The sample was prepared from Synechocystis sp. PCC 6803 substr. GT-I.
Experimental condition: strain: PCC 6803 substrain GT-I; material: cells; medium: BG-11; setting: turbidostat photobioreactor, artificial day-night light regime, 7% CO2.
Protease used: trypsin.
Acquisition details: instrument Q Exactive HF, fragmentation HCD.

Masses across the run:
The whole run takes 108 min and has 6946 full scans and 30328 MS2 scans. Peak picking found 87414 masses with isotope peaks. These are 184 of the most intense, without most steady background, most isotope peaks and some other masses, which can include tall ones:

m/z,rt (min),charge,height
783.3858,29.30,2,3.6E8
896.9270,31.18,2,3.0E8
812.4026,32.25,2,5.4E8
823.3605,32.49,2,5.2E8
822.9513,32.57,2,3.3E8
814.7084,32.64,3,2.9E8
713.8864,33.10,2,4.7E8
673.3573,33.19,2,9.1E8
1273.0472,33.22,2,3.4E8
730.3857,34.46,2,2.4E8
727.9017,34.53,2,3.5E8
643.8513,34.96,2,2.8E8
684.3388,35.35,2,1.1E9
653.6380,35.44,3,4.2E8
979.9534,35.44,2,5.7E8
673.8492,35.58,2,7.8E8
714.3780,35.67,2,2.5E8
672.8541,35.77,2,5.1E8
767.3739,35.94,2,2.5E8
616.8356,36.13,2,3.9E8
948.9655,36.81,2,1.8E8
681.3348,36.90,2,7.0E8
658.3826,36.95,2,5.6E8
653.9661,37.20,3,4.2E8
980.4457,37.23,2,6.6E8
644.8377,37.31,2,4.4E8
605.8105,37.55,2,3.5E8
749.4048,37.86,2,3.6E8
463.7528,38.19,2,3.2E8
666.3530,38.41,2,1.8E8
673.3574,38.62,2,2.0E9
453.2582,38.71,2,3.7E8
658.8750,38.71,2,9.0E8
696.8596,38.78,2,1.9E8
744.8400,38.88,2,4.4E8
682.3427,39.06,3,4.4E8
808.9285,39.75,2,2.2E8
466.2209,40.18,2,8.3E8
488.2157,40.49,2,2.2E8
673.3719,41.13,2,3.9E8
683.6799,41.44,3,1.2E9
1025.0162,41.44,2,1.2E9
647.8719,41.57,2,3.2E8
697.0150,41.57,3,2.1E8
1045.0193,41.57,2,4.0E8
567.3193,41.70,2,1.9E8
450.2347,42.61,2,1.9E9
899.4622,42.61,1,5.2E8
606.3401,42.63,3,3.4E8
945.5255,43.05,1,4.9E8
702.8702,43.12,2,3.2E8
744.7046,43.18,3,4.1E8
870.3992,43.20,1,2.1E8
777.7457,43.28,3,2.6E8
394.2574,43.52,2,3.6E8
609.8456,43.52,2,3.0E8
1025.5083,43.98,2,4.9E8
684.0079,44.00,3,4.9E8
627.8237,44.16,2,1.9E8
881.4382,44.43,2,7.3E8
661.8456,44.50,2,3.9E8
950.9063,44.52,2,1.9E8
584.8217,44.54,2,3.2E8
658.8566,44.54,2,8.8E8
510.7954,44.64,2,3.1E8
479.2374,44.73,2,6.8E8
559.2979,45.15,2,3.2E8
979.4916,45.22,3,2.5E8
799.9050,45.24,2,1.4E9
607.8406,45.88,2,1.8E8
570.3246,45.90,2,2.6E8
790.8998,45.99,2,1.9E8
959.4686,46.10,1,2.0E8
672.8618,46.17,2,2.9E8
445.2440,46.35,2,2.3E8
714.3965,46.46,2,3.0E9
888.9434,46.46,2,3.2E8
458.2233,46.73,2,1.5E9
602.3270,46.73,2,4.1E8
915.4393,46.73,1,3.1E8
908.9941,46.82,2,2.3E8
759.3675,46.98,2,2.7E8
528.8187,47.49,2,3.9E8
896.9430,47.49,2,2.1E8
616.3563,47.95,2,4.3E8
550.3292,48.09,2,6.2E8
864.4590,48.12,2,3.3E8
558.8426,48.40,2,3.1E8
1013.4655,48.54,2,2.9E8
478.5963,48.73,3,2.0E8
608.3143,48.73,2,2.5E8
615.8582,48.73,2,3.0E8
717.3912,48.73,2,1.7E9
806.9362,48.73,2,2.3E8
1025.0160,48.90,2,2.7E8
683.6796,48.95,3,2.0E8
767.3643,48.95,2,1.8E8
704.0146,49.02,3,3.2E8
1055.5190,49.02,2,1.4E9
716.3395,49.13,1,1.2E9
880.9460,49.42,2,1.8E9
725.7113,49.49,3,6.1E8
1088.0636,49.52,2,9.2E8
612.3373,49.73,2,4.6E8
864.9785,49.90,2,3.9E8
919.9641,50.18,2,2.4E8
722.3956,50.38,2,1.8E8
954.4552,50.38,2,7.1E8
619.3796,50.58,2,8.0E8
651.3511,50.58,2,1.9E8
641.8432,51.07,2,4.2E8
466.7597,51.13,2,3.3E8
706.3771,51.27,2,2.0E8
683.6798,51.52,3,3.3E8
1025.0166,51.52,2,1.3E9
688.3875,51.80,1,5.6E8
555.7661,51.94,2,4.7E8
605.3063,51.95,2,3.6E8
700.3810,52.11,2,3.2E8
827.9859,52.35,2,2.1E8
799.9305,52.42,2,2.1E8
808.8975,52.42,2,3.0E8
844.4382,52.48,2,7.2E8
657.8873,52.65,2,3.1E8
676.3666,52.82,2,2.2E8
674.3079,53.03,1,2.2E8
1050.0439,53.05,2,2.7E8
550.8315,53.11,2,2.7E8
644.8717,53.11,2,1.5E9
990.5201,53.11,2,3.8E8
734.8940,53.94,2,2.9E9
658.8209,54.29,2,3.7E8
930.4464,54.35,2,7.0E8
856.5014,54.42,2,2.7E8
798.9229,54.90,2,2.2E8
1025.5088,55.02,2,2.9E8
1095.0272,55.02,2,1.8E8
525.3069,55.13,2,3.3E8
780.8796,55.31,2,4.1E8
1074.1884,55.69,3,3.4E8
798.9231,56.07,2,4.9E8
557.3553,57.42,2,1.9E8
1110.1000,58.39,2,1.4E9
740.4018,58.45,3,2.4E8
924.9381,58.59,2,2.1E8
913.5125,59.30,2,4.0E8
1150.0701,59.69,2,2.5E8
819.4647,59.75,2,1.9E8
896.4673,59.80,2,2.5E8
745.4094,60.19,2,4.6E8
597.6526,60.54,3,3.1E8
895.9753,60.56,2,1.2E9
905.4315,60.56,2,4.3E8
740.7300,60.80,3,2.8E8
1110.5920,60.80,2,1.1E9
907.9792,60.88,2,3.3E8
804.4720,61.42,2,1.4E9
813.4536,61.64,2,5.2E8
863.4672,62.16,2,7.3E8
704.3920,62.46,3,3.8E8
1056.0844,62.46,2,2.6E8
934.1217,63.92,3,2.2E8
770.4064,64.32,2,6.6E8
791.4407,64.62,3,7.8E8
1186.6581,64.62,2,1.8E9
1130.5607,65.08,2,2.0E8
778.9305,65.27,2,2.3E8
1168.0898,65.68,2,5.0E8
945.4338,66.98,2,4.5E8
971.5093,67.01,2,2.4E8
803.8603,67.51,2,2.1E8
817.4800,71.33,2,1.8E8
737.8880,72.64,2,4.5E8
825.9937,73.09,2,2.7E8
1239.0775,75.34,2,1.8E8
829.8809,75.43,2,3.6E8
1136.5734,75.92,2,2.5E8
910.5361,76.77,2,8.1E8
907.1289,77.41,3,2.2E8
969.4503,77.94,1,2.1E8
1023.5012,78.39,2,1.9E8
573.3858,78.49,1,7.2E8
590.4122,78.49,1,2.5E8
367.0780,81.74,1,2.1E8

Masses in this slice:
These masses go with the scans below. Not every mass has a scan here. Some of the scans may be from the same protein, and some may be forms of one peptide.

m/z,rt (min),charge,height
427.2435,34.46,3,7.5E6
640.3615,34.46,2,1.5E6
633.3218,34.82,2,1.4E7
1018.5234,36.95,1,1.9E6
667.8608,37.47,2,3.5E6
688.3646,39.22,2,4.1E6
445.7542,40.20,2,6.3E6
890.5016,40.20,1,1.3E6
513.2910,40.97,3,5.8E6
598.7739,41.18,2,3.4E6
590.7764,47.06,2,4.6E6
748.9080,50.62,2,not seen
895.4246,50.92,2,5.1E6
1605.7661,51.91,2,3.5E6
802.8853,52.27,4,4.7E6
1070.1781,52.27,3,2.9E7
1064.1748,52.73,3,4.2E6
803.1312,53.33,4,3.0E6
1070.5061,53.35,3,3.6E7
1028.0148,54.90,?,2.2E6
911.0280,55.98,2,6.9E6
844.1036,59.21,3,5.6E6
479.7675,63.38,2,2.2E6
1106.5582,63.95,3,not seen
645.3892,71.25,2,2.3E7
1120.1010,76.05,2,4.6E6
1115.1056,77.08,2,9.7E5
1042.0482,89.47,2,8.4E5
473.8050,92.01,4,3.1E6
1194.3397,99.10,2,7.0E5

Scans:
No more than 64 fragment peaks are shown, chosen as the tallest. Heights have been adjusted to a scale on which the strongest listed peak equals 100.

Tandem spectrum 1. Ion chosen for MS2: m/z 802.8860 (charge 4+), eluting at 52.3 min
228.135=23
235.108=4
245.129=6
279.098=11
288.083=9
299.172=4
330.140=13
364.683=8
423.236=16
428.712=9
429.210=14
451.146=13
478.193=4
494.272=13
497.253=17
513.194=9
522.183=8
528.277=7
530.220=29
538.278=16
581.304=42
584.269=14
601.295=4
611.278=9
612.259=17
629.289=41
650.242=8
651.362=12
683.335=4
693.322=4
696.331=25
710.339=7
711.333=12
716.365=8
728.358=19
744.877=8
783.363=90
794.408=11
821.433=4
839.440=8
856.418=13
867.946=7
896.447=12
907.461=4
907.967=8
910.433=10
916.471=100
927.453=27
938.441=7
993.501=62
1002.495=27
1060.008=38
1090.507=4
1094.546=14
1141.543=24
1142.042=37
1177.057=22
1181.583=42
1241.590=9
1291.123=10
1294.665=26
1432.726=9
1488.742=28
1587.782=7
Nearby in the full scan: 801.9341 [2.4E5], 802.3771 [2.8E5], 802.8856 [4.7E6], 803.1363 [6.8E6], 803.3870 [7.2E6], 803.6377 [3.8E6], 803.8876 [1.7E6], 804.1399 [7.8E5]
Peak assignments: 423.24 = y3, 494.27 = y4, 581.30 = y5, 696.33 = y6, 783.36 = y7, 896.45 = y8, 993.50 = y9, 497.25 = y9^2, 1094.55 = y10, 1181.58 = y11, 1294.67 = y12, 716.37 = y13^2, 1488.74 = y14, 744.88 = y14^2, 794.41 = y15^2, 867.95 = y16^2, 916.47 = y17^2, 1002.50 = y19^2, 1060.01 = y20^2, 1141.54 = y21^2, 1177.06 = y22^2, 530.22 = b5, 629.29 = b6, 728.36 = b7, 856.42 = b8, 927.45 = b9, 1090.51 = b10, 907.46 = y17-H2O^2, 513.19 = b5-NH3, 611.28 = b6-H2O, 612.26 = b6-NH3, 711.33 = b7-NH3, 910.43 = b9-NH3, 601.30 = a6, 228.14 = QV internal, 235.11 = AY internal, 245.13 = PF internal, 279.10 = YN(deam) internal, 288.08 = N(deam)GD internal, 299.17 = VQA internal, 330.14 = SNQ internal, 429.21 = SNQV internal, 451.15 = YN(deam)GD internal, 478.19 = QAYN(deam) internal, 538.28 = PFVGH internal, 651.36 = PFVGHL internal, 907.97 = y17-H2O^2+i, 1142.04 = y21^2+i
Call: AESNQVVQAYN(deam)GDPFVGHLSTPISDSAFTR
How sure: high
Runners-up: n/a

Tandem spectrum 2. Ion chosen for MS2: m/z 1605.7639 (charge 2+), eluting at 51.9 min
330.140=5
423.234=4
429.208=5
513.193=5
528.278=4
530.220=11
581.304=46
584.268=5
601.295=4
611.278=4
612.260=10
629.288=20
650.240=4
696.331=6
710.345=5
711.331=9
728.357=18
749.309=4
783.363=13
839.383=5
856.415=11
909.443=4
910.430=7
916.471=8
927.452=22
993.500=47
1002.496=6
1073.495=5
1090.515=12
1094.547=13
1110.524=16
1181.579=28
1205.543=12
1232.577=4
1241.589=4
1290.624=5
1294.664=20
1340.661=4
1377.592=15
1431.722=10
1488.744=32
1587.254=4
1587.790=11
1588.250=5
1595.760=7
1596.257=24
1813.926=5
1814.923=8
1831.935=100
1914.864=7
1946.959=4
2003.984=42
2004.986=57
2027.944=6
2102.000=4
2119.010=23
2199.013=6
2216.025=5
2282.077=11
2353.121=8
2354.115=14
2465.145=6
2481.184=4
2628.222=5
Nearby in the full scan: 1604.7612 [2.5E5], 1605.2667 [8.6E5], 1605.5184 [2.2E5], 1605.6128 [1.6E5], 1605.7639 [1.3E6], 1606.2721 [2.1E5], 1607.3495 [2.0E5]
Peak assignments: 423.23 = y3, 581.30 = y5, 696.33 = y6, 783.36 = y7, 993.50 = y9, 1094.55 = y10, 1181.58 = y11, 1294.66 = y12, 1431.72 = y13, 1488.74 = y14, 1831.94 = y17, 916.47 = y17^2, 1946.96 = y18, 2003.98 = y19, 1002.50 = y19^2, 2119.01 = y20, 2282.08 = y21, 2353.12 = y22, 2481.18 = y23, 1290.62 = y24^2, 530.22 = b5, 629.29 = b6, 728.36 = b7, 856.42 = b8, 927.45 = b9, 1090.52 = b10, 1205.54 = b11, 1377.59 = b13, 1914.86 = b18, 2027.94 = b19, 2216.03 = b21, 2628.22 = b25, 1813.93 = y17-H2O, 1814.92 = y17-NH3, 2102.00 = y20-NH3, 1232.58 = y23-NH3^2, 513.19 = b5-NH3, 611.28 = b6-H2O, 612.26 = b6-NH3, 710.35 = b7-H2O, 711.33 = b7-NH3, 839.38 = b8-NH3, 909.44 = b9-H2O, 910.43 = b9-NH3, 1073.50 = b10-NH3, 2199.01 = b21-NH3, 601.30 = a6, 1595.76 = precursor-H2O^2, 1596.26 = precursor-NH3^2, 330.14 = SNQ internal, 429.21 = SNQV internal, 2004.99 = y19+i, 2354.12 = y22+i
Call: AESNQVVQAYN(deam)GDPFVGHLSTPISDSAFTR with an M+2 precursor
How sure: fairly high
Runners-up: n/a

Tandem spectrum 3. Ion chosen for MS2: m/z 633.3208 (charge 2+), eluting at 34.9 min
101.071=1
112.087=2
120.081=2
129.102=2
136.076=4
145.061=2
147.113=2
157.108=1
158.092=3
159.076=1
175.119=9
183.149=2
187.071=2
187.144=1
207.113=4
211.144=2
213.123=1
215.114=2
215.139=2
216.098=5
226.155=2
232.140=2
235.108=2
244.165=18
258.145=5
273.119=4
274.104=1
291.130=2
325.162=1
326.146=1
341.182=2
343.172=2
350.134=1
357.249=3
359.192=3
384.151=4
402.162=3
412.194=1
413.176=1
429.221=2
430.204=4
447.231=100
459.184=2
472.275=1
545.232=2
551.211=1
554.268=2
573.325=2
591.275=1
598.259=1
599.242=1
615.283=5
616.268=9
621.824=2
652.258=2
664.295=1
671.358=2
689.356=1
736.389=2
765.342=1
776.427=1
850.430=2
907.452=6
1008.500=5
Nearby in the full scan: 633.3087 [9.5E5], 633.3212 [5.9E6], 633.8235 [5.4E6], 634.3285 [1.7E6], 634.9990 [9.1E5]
Peak assignments: 147.11 = y1, 244.17 = y2, 357.25 = y3, 472.28 = y4, 573.33 = y5, 736.39 = y6, 850.43 = y7, 907.45 = y8, 1008.50 = y9, 145.06 = b2, 258.15 = b3, 359.19 = b4, 129.10 = y1-H2O, 226.16 = y2-H2O, 341.18 = b4-H2O, 273.12 = TGN internal, 136.08 = immonium Y
Call: SGLTGNYTDIPK
How sure: high
Runners-up: n/a

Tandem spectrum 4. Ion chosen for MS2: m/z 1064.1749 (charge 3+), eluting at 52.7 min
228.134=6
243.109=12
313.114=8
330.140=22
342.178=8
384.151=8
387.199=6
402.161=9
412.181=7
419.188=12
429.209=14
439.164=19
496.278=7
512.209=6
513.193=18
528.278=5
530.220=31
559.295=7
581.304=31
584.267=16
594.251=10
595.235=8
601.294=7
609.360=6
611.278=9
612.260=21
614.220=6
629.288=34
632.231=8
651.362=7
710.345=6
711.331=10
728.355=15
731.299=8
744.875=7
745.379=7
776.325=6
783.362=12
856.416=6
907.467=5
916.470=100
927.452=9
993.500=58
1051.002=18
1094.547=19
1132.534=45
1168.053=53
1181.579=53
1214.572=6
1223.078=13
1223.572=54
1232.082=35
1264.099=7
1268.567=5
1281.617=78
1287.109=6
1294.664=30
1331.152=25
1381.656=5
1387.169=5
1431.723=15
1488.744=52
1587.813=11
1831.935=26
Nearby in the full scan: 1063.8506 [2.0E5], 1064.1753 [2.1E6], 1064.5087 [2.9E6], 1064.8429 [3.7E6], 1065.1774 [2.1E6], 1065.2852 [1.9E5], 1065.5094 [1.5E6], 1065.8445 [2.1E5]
Relative to scan 1, the neutral mass is about 18.01 Da lighter. The peaks in common include that scan's y7, y9, y10, y11, y12, y14, y14^2 and y17^2. Moved by the same mass, divided by the ion's charge: that scan's y20^2 to 1051.00, y21^2 to 1132.53, y22^2 to 1168.05.
Peak assignments: 581.30 = y5, 783.36 = y7, 993.50 = y9, 1094.55 = y10, 1181.58 = y11, 1294.66 = y12, 1431.72 = y13, 1488.74 = y14, 744.88 = y14^2, 1587.81 = y15, 1831.94 = y17, 916.47 = y17^2, 1051.00 = y20^2, 1132.53 = y21^2, 1168.05 = y22^2, 1232.08 = y23^2, 1281.62 = y24^2, 1331.15 = y25^2, 402.16 = b4, 530.22 = b5, 629.29 = b6, 728.36 = b7, 856.42 = b8, 927.45 = b9, 907.47 = y17-H2O^2, 1223.08 = y23-H2O^2, 1223.57 = y23-NH3^2, 384.15 = b4-H2O, 512.21 = b5-H2O, 513.19 = b5-NH3, 611.28 = b6-H2O, 612.26 = b6-NH3, 710.35 = b7-H2O, 711.33 = b7-NH3, 601.29 = a6, 228.13 = QV internal, 243.11 = NQ internal, 330.14 = SNQ internal, 342.18 = NQV internal, 429.21 = SNQV internal, 651.36 = PFVGHL internal, 745.38 = y14^2+i
Call: AESNQVVQAYN(-nh3)GDPFVGHLSTPISDSAFTR
How sure: medium
Runners-up: n/a

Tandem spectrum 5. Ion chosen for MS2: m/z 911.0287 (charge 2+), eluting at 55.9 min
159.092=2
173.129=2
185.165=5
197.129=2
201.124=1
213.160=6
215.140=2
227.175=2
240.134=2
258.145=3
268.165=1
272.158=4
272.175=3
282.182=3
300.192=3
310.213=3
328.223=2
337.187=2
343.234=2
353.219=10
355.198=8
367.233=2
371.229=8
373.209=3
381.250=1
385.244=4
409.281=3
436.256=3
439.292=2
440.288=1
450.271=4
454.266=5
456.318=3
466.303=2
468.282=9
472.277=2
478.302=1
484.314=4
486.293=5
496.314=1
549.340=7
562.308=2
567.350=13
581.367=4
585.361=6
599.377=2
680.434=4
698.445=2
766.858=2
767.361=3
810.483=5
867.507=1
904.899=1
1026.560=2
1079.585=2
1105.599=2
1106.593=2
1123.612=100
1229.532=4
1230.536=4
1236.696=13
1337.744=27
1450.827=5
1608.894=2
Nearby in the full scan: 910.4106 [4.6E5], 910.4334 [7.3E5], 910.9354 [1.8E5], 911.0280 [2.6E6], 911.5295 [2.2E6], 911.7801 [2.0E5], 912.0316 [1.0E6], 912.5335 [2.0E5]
Peak assignments: 272.18 = y2, 810.48 = y7, 1026.56 = y9, 1123.61 = y10, 562.31 = y10^2, 1236.70 = y11, 1337.74 = y12, 1450.83 = y13, 1608.89 = y15, 213.16 = b2, 300.19 = b3, 371.23 = b4, 484.31 = b5, 585.36 = b6, 698.45 = b7, 1105.60 = y10-H2O, 1106.59 = y10-NH3, 282.18 = b3-H2O, 353.22 = b4-H2O, 466.30 = b5-H2O, 567.35 = b6-H2O, 680.43 = b7-H2O, 185.17 = a2, 343.23 = a4, 456.32 = a5, 197.13 = IT-H2O internal, 215.14 = IT internal, 240.13 = VSA-H2O internal, 258.15 = VSA internal, 310.21 = ITL-H2O internal, 328.22 = ITL internal, 373.21 = SAIT internal
Call: LVSAITLPDTPINTLPR
How sure: high
Runners-up: n/a

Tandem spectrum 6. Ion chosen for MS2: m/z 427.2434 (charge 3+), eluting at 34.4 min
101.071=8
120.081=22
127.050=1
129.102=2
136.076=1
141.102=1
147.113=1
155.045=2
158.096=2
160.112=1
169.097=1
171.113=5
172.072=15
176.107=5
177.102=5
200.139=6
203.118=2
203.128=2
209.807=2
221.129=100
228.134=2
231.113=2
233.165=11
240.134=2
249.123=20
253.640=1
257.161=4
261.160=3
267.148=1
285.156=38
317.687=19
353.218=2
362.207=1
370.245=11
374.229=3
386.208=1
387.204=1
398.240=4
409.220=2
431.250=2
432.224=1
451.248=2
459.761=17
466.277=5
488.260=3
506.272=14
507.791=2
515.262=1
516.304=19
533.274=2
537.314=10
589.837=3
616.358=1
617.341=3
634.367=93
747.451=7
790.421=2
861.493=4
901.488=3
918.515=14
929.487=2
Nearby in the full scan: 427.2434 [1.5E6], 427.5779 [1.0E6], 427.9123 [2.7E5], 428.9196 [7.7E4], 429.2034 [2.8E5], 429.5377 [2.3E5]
Peak assignments: 147.11 = y1, 466.28 = y3, 537.31 = y4, 634.37 = y5, 317.69 = y5^2, 747.45 = y6, 374.23 = y6^2, 861.49 = y7, 431.25 = y7^2, 918.52 = y8, 459.76 = y8^2, 516.30 = y9^2, 589.84 = y10^2, 249.12 = b2, 362.21 = b3, 533.27 = b5, 129.10 = y1-H2O, 617.34 = y5-NH3, 901.49 = y8-NH3, 451.25 = y8-NH3^2, 507.79 = y9-NH3^2, 231.11 = b2-H2O, 515.26 = b5-H2O, 221.13 = a2, 141.10 = PA-CO internal, 169.10 = PA internal, 171.11 = IG internal, 172.07 = GN internal, 200.14 = NL-CO internal, 228.13 = NL internal, 233.17 = FI-CO internal, 261.16 = FI internal, 285.16 = IGN internal, 398.24 = IGNL internal, 432.22 = FIGN internal, 488.26 = PAYR internal, 120.08 = immonium F, 136.08 = immonium Y
Call: TFIGNLPAYRK
How sure: high
Runners-up: n/a

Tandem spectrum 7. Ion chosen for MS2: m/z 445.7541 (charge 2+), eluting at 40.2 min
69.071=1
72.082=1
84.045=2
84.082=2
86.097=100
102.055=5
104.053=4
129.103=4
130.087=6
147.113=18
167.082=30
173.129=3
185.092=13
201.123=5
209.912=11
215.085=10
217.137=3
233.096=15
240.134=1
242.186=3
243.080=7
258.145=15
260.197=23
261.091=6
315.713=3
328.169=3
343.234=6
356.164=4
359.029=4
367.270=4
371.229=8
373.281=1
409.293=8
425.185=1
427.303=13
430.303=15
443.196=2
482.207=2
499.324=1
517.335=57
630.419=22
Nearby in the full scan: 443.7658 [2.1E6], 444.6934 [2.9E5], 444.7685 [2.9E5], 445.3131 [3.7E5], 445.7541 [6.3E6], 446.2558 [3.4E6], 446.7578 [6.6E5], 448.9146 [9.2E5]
Peak assignments: 147.11 = y1, 260.20 = y2, 373.28 = y3, 430.30 = y4, 517.34 = y5, 630.42 = y6, 315.71 = y6^2, 261.09 = b2, 129.10 = y1-H2O, 130.09 = y1-NH3, 242.19 = y2-H2O, 499.32 = y5-H2O, 243.08 = b2-H2O, 356.16 = b3-H2O, 443.20 = b4-H2O, 102.06 = a1, 233.10 = a2, 173.13 = IS-CO internal, 201.12 = IS internal, 240.13 = ISG-H2O internal, 258.15 = ISG internal, 371.23 = ISGI internal, 84.05 = immonium E-H2O, 84.08 = immonium K-NH3, 86.10 = immonium L/I, 104.05 = immonium M
Call: EMISGILK
How sure: high
Runners-up: n/a

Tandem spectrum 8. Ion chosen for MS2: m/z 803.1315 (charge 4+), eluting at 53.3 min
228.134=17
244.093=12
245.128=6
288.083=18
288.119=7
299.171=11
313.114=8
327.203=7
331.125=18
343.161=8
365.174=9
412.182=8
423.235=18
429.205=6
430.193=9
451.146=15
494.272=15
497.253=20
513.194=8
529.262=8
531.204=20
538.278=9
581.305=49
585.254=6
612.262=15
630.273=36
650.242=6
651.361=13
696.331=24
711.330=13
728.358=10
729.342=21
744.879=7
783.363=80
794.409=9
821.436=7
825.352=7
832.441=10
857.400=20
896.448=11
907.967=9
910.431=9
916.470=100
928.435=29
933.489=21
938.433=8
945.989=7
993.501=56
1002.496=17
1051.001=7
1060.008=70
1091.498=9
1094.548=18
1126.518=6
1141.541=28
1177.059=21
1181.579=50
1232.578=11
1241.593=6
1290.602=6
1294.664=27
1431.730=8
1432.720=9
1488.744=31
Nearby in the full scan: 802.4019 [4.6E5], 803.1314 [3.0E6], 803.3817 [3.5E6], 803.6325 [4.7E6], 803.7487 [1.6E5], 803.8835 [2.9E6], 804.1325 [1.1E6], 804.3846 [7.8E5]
Compared with scan 1, the neutral mass is about 0.98 Da heavier. Shared peaks include that scan's y14, y14^2, y15^2, y17^2, y19^2, y20^2, y21^2 and y22^2. Shifted by that mass: that scan's b5 to 531.20, b6 to 630.27, b7 to 729.34, b8 to 857.40, b9 to 928.44.
Peak assignments: 423.24 = y3, 494.27 = y4, 581.31 = y5, 696.33 = y6, 783.36 = y7, 896.45 = y8, 993.50 = y9, 497.25 = y9^2, 1094.55 = y10, 1181.58 = y11, 1294.66 = y12, 1431.73 = y13, 1488.74 = y14, 744.88 = y14^2, 794.41 = y15^2, 916.47 = y17^2, 1002.50 = y19^2, 1060.01 = y20^2, 1141.54 = y21^2, 1177.06 = y22^2, 288.12 = b3, 531.20 = b5, 630.27 = b6, 729.34 = b7, 857.40 = b8, 928.44 = b9, 1091.50 = b10, 1051.00 = y20-H2O^2, 1232.58 = y23-NH3^2, 513.19 = b5-H2O, 612.26 = b6-H2O, 711.33 = b7-H2O, 910.43 = b9-H2O, 228.13 = QV internal, 244.09 = N(deam)Q internal, 245.13 = PF internal, 288.08 = N(deam)GD internal, 299.17 = VQA internal, 313.11 = SN(deam)Q-H2O internal, 327.20 = QVV internal, 331.13 = SN(deam)Q internal, 343.16 = N(deam)QV internal, 430.19 = SN(deam)QV internal, 451.15 = YN(deam)GD internal, 538.28 = PFVGH internal, 651.36 = PFVGHL internal
Call: AESN(deam)QVVQAYN(deam)GDPFVGHLSTPISDSAFTR
How sure: fairly high
Runners-up: AESNQ(deam)VVQAYN(deam)GDPFVGHLSTPISDSAFTR, very low
The doubt is over which residue is modified.

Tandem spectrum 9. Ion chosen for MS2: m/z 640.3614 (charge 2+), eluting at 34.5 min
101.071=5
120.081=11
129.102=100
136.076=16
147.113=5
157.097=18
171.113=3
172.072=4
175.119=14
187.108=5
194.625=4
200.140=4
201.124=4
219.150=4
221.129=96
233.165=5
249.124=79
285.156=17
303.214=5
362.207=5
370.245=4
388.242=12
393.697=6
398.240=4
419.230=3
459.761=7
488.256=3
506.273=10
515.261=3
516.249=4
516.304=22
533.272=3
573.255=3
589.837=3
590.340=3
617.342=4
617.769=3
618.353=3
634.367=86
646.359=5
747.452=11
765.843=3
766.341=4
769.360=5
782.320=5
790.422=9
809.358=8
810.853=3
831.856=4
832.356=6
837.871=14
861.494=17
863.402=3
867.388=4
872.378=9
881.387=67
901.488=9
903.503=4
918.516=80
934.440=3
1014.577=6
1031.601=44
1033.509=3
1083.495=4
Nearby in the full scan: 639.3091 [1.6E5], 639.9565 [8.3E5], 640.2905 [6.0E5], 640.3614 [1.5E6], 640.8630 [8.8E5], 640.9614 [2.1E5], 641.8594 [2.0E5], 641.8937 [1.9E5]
Same neutral mass as scan 6, at another charge and at about the same time. Recurring here: that scan's y1, y5, y6, y7, y8, y8^2, y9^2 and y10^2.
Peak assignments: 147.11 = y1, 303.21 = y2, 634.37 = y5, 747.45 = y6, 861.49 = y7, 918.52 = y8, 459.76 = y8^2, 1031.60 = y9, 516.30 = y9^2, 589.84 = y10^2, 249.12 = b2, 362.21 = b3, 419.23 = b4, 533.27 = b5, 646.36 = b6, 129.10 = y1-H2O, 617.34 = y5-NH3, 901.49 = y8-NH3, 1014.58 = y9-NH3, 515.26 = b5-H2O, 516.25 = b5-NH3, 221.13 = a2, 171.11 = IG internal, 172.07 = GN internal, 285.16 = IGN internal, 398.24 = IGNL internal, 120.08 = immonium F, 136.08 = immonium Y, 590.34 = y10^2+i
Call: TFIGNLPAYRK
How sure: high
Runners-up: n/a

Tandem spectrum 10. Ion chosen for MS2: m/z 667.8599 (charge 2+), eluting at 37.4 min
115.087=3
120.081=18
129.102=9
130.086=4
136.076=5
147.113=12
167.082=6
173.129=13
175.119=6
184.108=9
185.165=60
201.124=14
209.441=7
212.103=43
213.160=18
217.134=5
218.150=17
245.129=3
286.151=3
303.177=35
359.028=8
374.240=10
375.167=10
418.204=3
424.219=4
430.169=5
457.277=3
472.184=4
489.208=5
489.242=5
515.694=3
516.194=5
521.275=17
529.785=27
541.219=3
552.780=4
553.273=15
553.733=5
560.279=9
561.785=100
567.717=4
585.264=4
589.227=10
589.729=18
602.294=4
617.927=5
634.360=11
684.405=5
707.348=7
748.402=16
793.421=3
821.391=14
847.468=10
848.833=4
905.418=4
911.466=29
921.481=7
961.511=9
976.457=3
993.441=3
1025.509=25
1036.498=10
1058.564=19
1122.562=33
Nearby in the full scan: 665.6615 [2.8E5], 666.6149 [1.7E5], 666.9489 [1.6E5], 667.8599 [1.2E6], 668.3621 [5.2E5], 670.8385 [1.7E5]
Peak assignments: 147.11 = y1, 218.15 = y2, 374.24 = y4, 521.28 = y5, 634.36 = y6, 748.40 = y7, 911.47 = y8, 1025.51 = y9, 1122.56 = y10, 561.79 = y10^2, 213.16 = b2, 129.10 = y1-H2O, 130.09 = y1-NH3, 201.12 = y2-NH3, 457.28 = y5-CH4SO, 684.41 = y7-CH4SO, 847.47 = y8-CH4SO, 961.51 = y9-CH4SO, 1058.56 = y10-CH4SO, 529.79 = y10-CH4SO^2, 553.27 = y10-NH3^2, 185.17 = a2, 184.11 = PN-CO internal, 212.10 = PN internal, 375.17 = PNY internal, 489.21 = PNYN internal, 602.29 = PNYNL internal, 136.08 = immonium Y
Call: VIPNYNLM(ox)GVAK
How sure: high
Runners-up: n/a

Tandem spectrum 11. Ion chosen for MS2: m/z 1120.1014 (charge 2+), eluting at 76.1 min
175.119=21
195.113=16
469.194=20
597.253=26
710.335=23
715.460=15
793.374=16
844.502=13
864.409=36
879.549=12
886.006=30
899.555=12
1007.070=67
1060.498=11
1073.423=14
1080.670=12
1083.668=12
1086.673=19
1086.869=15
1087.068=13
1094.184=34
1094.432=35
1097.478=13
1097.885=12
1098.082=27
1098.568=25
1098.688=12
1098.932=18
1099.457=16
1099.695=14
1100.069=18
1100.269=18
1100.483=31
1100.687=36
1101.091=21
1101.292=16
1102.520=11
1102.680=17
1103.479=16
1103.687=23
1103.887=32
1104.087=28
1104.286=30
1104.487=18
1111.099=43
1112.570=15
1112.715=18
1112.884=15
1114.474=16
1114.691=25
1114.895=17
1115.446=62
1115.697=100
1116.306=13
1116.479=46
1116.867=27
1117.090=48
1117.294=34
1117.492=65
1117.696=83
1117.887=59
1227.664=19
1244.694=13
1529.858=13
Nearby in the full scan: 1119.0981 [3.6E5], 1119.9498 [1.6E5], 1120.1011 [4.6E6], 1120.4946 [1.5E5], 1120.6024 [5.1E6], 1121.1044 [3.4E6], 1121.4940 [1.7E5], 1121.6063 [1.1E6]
Peak assignments: 175.12 = y1, 715.46 = y6, 844.50 = y7, 1244.69 = y11, 1529.86 = y14, 886.01 = y16^2, 1007.07 = y18^2, 469.19 = b4, 597.25 = b5, 710.34 = b6, 1227.66 = y11-NH3, 793.37 = b7-H2O, 864.41 = b8-H2O, 1111.10 = precursor-H2O^2
Call: (pyro)-QDLEQLTAIATVEEILASRR
How sure: fairly high
Runners-up: n/a

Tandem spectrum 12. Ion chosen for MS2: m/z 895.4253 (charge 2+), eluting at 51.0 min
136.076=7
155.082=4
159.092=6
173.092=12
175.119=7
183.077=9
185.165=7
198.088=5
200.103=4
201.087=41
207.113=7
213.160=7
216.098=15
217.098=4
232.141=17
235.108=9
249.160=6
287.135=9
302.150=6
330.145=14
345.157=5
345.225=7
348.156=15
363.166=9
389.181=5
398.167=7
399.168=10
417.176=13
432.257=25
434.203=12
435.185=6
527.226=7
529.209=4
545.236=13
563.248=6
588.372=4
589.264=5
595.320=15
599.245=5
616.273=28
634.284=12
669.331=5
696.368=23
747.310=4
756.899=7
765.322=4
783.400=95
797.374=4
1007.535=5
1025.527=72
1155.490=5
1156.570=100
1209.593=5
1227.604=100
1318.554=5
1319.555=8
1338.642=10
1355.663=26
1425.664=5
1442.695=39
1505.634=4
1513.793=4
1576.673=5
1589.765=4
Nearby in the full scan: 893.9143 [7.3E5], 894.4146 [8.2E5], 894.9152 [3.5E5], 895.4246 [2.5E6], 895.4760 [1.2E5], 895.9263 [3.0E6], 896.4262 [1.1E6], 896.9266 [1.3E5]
Peak assignments: 175.12 = y1, 232.14 = y2, 345.23 = y3, 432.26 = y4, 595.32 = y5, 696.37 = y6, 783.40 = y7, 1025.53 = y9, 1156.57 = y10, 1227.60 = y11, 1355.66 = y12, 1442.70 = y13, 1589.77 = y14, 201.09 = b2, 348.16 = b3, 435.19 = b4, 563.25 = b5, 634.28 = b6, 765.32 = b7, 1209.59 = y11-H2O, 1338.64 = y12-NH3, 669.33 = y12-H2O^2, 1425.66 = y13-NH3, 183.08 = b2-H2O, 330.15 = b3-H2O, 417.18 = b4-H2O, 545.24 = b5-H2O, 616.27 = b6-H2O, 747.31 = b7-H2O, 173.09 = a2, 198.09 = SQ-H2O internal, 200.10 = QA internal, 207.11 = FS-CO internal, 216.10 = SQ internal, 217.10 = FS-H2O internal, 235.11 = FS internal, 287.14 = SQA internal, 345.16 = FSQ-H2O internal, 363.17 = FSQ internal, 434.20 = AFSQ internal, 136.08 = immonium Y
Call: EAFSQAMEISTYSLGR
How sure: high
Runners-up: n/a

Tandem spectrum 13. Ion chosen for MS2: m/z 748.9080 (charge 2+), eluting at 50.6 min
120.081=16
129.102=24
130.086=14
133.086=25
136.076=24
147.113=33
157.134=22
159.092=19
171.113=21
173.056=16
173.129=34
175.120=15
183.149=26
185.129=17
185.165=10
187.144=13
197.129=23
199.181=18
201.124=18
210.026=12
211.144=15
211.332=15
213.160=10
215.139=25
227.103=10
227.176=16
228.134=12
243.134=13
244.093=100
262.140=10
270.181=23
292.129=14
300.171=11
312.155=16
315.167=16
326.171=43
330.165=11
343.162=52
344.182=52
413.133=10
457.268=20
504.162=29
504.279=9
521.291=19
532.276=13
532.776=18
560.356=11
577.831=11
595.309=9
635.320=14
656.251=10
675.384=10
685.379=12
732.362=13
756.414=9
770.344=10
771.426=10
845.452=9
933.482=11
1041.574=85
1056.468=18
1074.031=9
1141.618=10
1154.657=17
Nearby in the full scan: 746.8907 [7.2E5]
Peak assignments: 147.11 = y1, 595.31 = y5, 732.36 = y6, 845.45 = y7, 1041.57 = y9, 521.29 = y9^2, 1154.66 = y10, 577.83 = y10^2, 173.06 = b2, 244.09 = b3, 343.16 = b4, 129.10 = y1-H2O, 130.09 = y1-NH3, 315.17 = a4, 228.13 = GAV internal, 560.36 = PVLHL internal, 675.38 = PVLHLN(deam) internal, 136.08 = immonium Y
Call: DGAVLPVLHLN(deam)GYK
How sure: fairly high
Runners-up: n/a

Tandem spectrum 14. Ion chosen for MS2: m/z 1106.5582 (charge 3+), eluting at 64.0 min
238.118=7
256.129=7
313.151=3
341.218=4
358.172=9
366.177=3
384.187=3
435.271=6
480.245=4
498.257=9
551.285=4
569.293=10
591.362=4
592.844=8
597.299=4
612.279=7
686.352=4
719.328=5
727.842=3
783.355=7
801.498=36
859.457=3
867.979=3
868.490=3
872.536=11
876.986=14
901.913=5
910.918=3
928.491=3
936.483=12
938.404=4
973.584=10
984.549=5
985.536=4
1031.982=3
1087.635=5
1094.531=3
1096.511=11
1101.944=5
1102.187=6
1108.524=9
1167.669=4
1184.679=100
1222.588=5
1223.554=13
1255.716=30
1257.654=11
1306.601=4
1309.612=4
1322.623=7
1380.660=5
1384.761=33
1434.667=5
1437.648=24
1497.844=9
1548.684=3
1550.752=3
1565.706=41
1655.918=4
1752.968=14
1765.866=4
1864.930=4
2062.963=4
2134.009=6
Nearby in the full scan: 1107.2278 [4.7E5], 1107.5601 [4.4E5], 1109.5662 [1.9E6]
Peak assignments: 435.27 = y3, 591.36 = y5, 801.50 = y7, 872.54 = y8, 973.58 = y9, 1087.64 = y10, 1184.68 = y11, 592.84 = y11^2, 1255.72 = y12, 1384.76 = y13, 1497.84 = y14, 1655.92 = y16, 1752.97 = y17, 876.99 = y17^2, 1108.52 = b9, 1223.55 = b10, 612.28 = b10^2, 1322.62 = b11, 1437.65 = b12, 719.33 = b12^2, 1565.71 = b13, 783.36 = b13^2, 910.92 = b16^2, 2062.96 = b18, 1031.98 = b18^2, 2134.01 = b19, 867.98 = y17-H2O^2, 1548.68 = b13-NH3, 901.91 = b16-H2O^2, 238.12 = PGT-H2O internal, 256.13 = PGT internal, 313.15 = PNT internal, 384.19 = QPGT internal, 498.26 = PGTIE internal, 569.29 = PGTIEA internal
Call: MPDFRQYGIDVDQPGTIEAPNTAPLGVFLR
How sure: high
Runners-up: n/a

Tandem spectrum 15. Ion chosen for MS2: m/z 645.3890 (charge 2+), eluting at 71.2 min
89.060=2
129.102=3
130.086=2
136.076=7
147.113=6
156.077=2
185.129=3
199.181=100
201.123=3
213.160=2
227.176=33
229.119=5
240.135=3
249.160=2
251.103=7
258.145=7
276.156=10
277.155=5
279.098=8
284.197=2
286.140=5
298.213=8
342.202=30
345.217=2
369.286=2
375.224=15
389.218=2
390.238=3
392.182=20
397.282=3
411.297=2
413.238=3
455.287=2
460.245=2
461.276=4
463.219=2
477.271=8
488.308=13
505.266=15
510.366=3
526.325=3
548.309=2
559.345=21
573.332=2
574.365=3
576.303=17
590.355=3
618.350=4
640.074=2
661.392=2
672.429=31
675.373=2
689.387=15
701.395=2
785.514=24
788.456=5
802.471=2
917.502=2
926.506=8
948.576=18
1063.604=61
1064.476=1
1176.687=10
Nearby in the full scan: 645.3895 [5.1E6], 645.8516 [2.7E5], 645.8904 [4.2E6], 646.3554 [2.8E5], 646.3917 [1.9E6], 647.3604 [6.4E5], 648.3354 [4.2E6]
Peak assignments: 147.11 = y1, 276.16 = y2, 375.22 = y3, 488.31 = y4, 559.35 = y5, 672.43 = y6, 785.51 = y7, 948.58 = y8, 1063.60 = y9, 1176.69 = y10, 227.18 = b2, 342.20 = b3, 505.27 = b4, 618.35 = b5, 802.47 = b7, 129.10 = y1-H2O, 130.09 = y1-NH3, 258.15 = y2-H2O, 199.18 = a2, 477.27 = a4, 590.36 = a5, 185.13 = LA internal, 201.12 = LD-CO internal, 213.16 = LV internal, 229.12 = LD internal, 249.16 = YL-CO internal, 251.10 = DY-CO internal, 277.16 = YL internal, 279.10 = DY internal, 284.20 = ALV internal, 298.21 = LLA internal, 390.24 = YLL internal, 392.18 = LDY internal, 397.28 = LALV internal, 411.30 = LLAL internal, 413.24 = ALVE internal, 461.28 = YLLA internal, 136.08 = immonium Y
Call: LLDYLLALVEK
How sure: high
Runners-up: n/a

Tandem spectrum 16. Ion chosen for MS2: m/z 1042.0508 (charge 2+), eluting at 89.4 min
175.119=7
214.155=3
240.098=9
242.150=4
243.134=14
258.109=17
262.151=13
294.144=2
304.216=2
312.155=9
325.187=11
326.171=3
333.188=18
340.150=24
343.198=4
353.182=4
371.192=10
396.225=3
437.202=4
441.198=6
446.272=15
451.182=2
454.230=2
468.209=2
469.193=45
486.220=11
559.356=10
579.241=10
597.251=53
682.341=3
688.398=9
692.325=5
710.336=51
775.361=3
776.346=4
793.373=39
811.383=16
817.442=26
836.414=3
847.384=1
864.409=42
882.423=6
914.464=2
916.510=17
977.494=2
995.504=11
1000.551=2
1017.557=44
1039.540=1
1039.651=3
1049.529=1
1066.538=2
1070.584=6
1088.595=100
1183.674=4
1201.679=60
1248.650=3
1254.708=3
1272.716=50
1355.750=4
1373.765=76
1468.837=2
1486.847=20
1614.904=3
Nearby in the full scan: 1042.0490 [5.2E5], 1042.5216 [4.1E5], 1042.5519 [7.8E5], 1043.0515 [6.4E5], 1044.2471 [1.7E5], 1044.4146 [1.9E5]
Compared with scan 11, the neutral mass is about 156.10 Da lighter. Shared peaks include that scan's b4, b5, b6 and y1. Moved by the same mass: that scan's y6 to 559.36 (y5 here), y7 to 688.40 (y6 here), y11 to 1088.60 (y10 here), y14 to 1373.77 (y13 here).
Peak assignments: 175.12 = y1, 262.15 = y2, 333.19 = y3, 446.27 = y4, 559.36 = y5, 688.40 = y6, 817.44 = y7, 916.51 = y8, 1017.56 = y9, 1088.60 = y10, 1201.68 = y11, 1272.72 = y12, 1373.77 = y13, 1486.85 = y14, 1614.90 = y15, 340.15 = b3, 469.19 = b4, 597.25 = b5, 710.34 = b6, 811.38 = b7, 882.42 = b8, 995.50 = b9, 1066.54 = b10, 1070.58 = y10-H2O, 1183.67 = y11-H2O, 1254.71 = y12-H2O, 1355.75 = y13-H2O, 1468.84 = y14-H2O, 451.18 = b4-H2O, 579.24 = b5-H2O, 692.33 = b6-H2O, 793.37 = b7-H2O, 864.41 = b8-H2O, 977.49 = b9-H2O, 1248.65 = b12-H2O, 312.16 = a3, 441.20 = a4, 682.34 = a6, 214.16 = QL-CO internal, 240.10 = EQ-H2O internal, 242.15 = QL internal, 243.13 = LE internal, 258.11 = EQ internal, 325.19 = QLT-H2O internal, 343.20 = QLT internal, 353.18 = LEQ-H2O internal, 371.19 = LEQ internal, 486.22 = DLEQ internal
Call: (pyro)-QDLEQLTAIATVEEILASR
How sure: high
Runners-up: n/a

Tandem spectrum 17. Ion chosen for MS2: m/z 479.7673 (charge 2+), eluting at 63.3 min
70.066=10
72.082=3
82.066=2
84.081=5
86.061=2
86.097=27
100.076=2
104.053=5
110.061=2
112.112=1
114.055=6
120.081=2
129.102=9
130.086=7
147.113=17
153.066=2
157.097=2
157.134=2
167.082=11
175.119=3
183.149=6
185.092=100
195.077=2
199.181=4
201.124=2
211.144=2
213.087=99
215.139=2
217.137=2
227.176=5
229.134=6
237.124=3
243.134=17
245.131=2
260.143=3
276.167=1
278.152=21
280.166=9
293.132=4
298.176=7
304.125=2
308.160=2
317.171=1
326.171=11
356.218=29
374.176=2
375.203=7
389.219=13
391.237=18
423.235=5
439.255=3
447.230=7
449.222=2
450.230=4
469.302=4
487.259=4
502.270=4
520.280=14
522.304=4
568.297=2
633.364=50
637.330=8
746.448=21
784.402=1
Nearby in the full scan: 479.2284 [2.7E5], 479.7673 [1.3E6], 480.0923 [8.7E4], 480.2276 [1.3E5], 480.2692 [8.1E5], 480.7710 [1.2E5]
Peak assignments: none
Call: no peptide assigned

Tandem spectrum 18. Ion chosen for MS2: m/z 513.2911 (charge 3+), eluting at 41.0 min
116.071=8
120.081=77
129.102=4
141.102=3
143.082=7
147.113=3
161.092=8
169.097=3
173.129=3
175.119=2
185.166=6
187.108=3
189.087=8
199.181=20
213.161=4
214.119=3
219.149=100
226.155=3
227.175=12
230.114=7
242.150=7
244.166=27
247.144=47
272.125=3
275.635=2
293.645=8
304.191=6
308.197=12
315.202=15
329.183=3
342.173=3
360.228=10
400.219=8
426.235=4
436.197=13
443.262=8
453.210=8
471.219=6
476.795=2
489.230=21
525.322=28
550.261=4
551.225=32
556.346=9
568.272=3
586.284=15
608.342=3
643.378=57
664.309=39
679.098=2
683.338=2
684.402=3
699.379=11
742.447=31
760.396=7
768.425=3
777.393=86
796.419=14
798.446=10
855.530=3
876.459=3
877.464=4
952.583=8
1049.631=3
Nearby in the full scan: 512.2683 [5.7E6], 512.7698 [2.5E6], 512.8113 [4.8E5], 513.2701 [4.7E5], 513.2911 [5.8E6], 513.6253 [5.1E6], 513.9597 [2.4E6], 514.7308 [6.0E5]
Peak assignments: none
Call: no peptide assigned

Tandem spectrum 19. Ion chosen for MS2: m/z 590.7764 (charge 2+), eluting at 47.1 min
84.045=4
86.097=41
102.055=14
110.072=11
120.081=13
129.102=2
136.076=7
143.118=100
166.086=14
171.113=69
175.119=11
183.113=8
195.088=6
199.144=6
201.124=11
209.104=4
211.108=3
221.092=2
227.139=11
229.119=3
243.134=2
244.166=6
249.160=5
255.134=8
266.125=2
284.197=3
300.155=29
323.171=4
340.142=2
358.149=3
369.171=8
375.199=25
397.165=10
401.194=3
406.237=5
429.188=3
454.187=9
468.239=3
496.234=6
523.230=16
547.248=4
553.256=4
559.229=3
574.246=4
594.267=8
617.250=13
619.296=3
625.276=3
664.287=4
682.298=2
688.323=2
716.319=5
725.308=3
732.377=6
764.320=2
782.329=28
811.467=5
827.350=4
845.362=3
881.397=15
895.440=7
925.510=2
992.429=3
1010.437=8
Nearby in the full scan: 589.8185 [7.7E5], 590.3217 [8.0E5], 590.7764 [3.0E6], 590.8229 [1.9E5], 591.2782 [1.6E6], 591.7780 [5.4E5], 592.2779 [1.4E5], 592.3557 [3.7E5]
Peak assignments: 166.09 = y1, 523.23 = y4, 594.27 = y5, 725.31 = y6, 782.33 = y7, 881.40 = y8, 1010.44 = y9, 171.11 = b2, 300.16 = b3, 992.43 = y9-H2O, 553.26 = y10-H2O^2, 143.12 = a2, 195.09 = HG internal, 201.12 = EV-CO internal, 209.10 = AH internal, 211.11 = EV-H2O internal, 221.09 = GY internal, 229.12 = EV internal, 243.13 = LE internal, 266.13 = AHG internal, 340.14 = MAH internal, 358.15 = HGY internal, 397.17 = GMAH internal, 429.19 = AHGY internal, 84.05 = immonium E-H2O, 86.10 = immonium L/I, 102.06 = immonium E, 110.07 = immonium H, 120.08 = immonium F, 136.08 = immonium Y
Call: GLEVGMAHGYF
How sure: high
Runners-up: n/a

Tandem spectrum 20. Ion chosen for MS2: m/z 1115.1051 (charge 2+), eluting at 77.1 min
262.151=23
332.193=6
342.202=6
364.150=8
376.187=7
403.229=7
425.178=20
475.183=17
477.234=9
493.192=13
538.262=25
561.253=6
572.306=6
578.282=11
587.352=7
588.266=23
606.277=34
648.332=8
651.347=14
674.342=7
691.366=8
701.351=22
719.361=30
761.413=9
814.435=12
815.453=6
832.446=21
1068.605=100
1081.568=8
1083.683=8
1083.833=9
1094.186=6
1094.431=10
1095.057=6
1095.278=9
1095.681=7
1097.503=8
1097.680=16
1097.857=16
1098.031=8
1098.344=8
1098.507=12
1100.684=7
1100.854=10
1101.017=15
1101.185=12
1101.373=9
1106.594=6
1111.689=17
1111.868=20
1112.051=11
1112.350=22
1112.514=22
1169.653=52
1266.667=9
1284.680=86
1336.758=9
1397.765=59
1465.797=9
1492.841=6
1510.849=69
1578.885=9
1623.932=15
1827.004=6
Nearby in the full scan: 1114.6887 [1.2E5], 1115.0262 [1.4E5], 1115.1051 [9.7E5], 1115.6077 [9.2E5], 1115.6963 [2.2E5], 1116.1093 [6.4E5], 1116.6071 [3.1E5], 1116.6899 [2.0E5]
Peak assignments: 262.15 = y2, 648.33 = y6, 761.41 = y7, 1068.61 = y10, 1169.65 = y11, 1284.68 = y12, 1397.77 = y13, 1510.85 = y14, 1623.93 = y15, 493.19 = b4, 606.28 = b5, 719.36 = b6, 832.45 = b7, 1266.67 = y12-H2O, 1492.84 = y14-H2O, 475.18 = b4-H2O, 588.27 = b5-H2O, 701.35 = b6-H2O, 814.44 = b7-H2O, 578.28 = a5, 691.37 = a6, 1106.59 = precursor-NH3^2, 342.20 = DLI internal, 364.15 = TFD internal, 376.19 = FDL internal, 477.23 = TFDL internal
Call: ETFDLILIDTPPILGLTDSR
How sure: high
Runners-up: n/a

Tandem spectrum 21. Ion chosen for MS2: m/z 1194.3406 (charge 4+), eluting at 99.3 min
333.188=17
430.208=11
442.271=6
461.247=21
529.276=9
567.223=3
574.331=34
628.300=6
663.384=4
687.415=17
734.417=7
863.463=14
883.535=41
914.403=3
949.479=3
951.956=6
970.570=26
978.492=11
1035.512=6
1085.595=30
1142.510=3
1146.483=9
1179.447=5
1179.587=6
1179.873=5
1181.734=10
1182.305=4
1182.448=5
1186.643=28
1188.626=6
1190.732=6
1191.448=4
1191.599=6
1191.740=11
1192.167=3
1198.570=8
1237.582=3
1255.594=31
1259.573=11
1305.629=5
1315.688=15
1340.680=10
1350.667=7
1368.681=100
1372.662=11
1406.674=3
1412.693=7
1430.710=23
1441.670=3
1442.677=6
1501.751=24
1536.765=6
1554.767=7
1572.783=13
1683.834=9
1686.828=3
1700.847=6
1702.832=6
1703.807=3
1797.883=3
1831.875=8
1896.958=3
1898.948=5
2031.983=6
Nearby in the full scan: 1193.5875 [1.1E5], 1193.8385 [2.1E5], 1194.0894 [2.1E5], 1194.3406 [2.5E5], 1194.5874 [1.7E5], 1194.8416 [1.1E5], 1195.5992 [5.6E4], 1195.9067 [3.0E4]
Peak assignments: none
Call: no peptide assigned

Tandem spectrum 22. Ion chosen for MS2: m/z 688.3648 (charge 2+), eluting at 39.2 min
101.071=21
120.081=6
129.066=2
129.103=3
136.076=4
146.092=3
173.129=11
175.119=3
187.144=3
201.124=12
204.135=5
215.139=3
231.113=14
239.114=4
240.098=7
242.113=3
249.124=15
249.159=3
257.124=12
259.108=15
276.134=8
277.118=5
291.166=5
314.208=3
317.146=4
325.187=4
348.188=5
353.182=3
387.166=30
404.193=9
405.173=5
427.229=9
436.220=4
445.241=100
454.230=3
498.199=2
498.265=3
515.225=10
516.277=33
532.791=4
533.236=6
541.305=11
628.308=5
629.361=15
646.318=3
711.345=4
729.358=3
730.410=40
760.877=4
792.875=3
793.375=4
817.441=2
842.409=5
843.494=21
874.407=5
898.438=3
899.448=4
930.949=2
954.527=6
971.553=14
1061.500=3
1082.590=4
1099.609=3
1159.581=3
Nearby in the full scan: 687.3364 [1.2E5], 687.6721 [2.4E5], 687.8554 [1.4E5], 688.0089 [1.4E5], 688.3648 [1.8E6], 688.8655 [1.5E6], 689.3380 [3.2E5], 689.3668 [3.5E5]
Peak assignments: 204.14 = y2, 291.17 = y3, 348.19 = y4, 445.24 = y5, 516.28 = y6, 629.36 = y7, 730.41 = y8, 843.49 = y9, 971.55 = y10, 1099.61 = y11, 277.12 = b2, 405.17 = b3, 533.24 = b4, 646.32 = b5, 129.10 = y1-H2O, 427.23 = y5-H2O, 498.27 = y6-H2O, 954.53 = y10-NH3, 1082.59 = y11-NH3, 541.31 = y11-H2O^2, 259.11 = b2-H2O, 387.17 = b3-H2O, 515.23 = b4-H2O, 628.31 = b5-H2O, 729.36 = b6-H2O, 249.12 = a2, 187.14 = LT-CO internal, 215.14 = LT internal, 242.11 = PGS internal, 257.12 = QQ internal, 276.13 = FQ internal, 404.19 = FQQ internal, 101.07 = immonium Q, 120.08 = immonium F
Call: EFQQLTLAPGSGK
How sure: high
Runners-up: n/a

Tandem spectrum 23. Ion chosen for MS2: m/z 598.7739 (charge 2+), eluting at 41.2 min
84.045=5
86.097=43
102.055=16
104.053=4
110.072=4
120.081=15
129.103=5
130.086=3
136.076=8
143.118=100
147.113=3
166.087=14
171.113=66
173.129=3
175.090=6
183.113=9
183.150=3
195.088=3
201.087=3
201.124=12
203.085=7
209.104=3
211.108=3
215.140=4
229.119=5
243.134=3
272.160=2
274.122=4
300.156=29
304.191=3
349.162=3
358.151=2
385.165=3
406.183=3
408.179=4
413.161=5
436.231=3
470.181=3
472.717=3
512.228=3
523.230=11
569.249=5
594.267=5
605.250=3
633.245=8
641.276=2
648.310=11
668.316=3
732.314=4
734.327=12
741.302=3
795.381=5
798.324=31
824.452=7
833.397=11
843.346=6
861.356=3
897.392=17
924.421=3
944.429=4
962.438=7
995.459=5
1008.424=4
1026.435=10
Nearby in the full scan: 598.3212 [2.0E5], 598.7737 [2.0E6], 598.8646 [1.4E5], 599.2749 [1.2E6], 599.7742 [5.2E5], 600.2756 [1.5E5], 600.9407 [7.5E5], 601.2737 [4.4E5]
Compared with scan 19, the neutral mass is about 16.00 Da heavier. Recurring here: scan 19's b2, b3, y1, y4 and y5. Shifted by that mass: that scan's y6 to 741.30, y7 to 798.32, y8 to 897.39, y9 to 1026.44.
Peak assignments: 166.09 = y1, 523.23 = y4, 594.27 = y5, 741.30 = y6, 798.32 = y7, 897.39 = y8, 1026.44 = y9, 171.11 = b2, 300.16 = b3, 734.33 = y7-CH4SO, 833.40 = y8-CH4SO, 962.44 = y9-CH4SO, 1008.42 = y9-H2O, 143.12 = a2, 272.16 = a3, 195.09 = HG internal, 201.12 = EV-CO internal, 209.10 = AH internal, 211.11 = EV-H2O internal, 215.14 = LE-CO internal, 229.12 = EV internal, 243.13 = LE internal, 358.15 = HGY internal, 413.16 = GM(ox)AH internal, 84.05 = immonium E-H2O, 86.10 = immonium L/I, 102.06 = immonium E, 104.05 = immonium M, 110.07 = immonium H, 120.08 = immonium F, 136.08 = immonium Y
Call: GLEVGM(ox)AHGYF
How sure: high
Runners-up: n/a

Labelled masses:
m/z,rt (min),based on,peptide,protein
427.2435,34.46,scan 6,TFIGNLPAYRK,psaL
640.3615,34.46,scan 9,TFIGNLPAYRK,psaL
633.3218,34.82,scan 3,SGLTGNYTDIPK,fabI
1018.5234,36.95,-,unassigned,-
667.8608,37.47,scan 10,VIPNYNLM(ox)GVAK,fabI
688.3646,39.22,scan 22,EFQQLTLAPGSGK,pyrB
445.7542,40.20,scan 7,EMISGILK,CheY subfamily (P73006)
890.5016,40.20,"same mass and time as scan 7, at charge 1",EMISGILK,CheY subfamily (P73006)
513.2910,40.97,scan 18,unassigned,-
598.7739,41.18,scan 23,GLEVGM(ox)AHGYF,psaL
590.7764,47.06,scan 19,GLEVGMAHGYF,psaL
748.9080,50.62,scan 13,DGAVLPVLHLN(deam)GYK,slr0453
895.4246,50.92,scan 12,EAFSQAMEISTYSLGR,fabI
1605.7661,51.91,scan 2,AESNQVVQAYN(deam)GDPFVGHLSTPISDSAFTR with an M+2 precursor,psaL
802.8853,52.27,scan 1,AESNQVVQAYN(deam)GDPFVGHLSTPISDSAFTR,psaL
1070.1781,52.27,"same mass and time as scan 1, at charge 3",AESNQVVQAYN(deam)GDPFVGHLSTPISDSAFTR,psaL
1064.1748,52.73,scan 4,AESNQVVQAYN(-nh3)GDPFVGHLSTPISDSAFTR (uncertain),"psaL, if the peptide is right"
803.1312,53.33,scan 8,AESN(deam)QVVQAYN(deam)GDPFVGHLSTPISDSAFTR (site uncertain),psaL
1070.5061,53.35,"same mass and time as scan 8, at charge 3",AESN(deam)QVVQAYN(deam)GDPFVGHLSTPISDSAFTR (site uncertain),psaL
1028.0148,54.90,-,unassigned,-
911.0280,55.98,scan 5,LVSAITLPDTPINTLPR,epsB
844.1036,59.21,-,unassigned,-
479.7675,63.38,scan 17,unassigned,-
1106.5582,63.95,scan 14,MPDFRQYGIDVDQPGTIEAPNTAPLGVFLR,slr0453
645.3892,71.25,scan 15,LLDYLLALVEK,morR
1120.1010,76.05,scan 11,(pyro)-QDLEQLTAIATVEEILASRR,morR
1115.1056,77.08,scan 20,ETFDLILIDTPPILGLTDSR,epsB
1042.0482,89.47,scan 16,(pyro)-QDLEQLTAIATVEEILASR,morR
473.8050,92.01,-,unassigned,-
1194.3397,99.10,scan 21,unassigned,-

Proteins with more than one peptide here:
- Scans 1, 2, 6, 8, 9, 19 and 23: 3 peptides of Photosystem I reaction center subunit XI (psaL, P37277). These scans cover residues 2-42 and 50-60 of its 157 residues. Scan 4 may belong here too.
- Scans 3, 10 and 12: 3 peptides of Enoyl-[acyl-carrier-protein] reductase [NADH] FabI (fabI, P73016). These scans cover residues 101-128 and 154-165 of its 258 residues.
- Scans 5 and 20: 2 peptides of Exopolysaccharide export protein (epsB, P72877). These scans cover residues 438-454 and 662-681 of its 756 residues.
- Scans 11, 15 and 16: 3 peptides of MorR protein (morR, P72730). These scans cover residues 194-213 and 224-234 of its 314 residues.
- Scans 13 and 14: 2 peptides of Probable phosphoketolase (slr0453, P74690). These scans cover residues 211-224 and 391-420 of its 805 residues.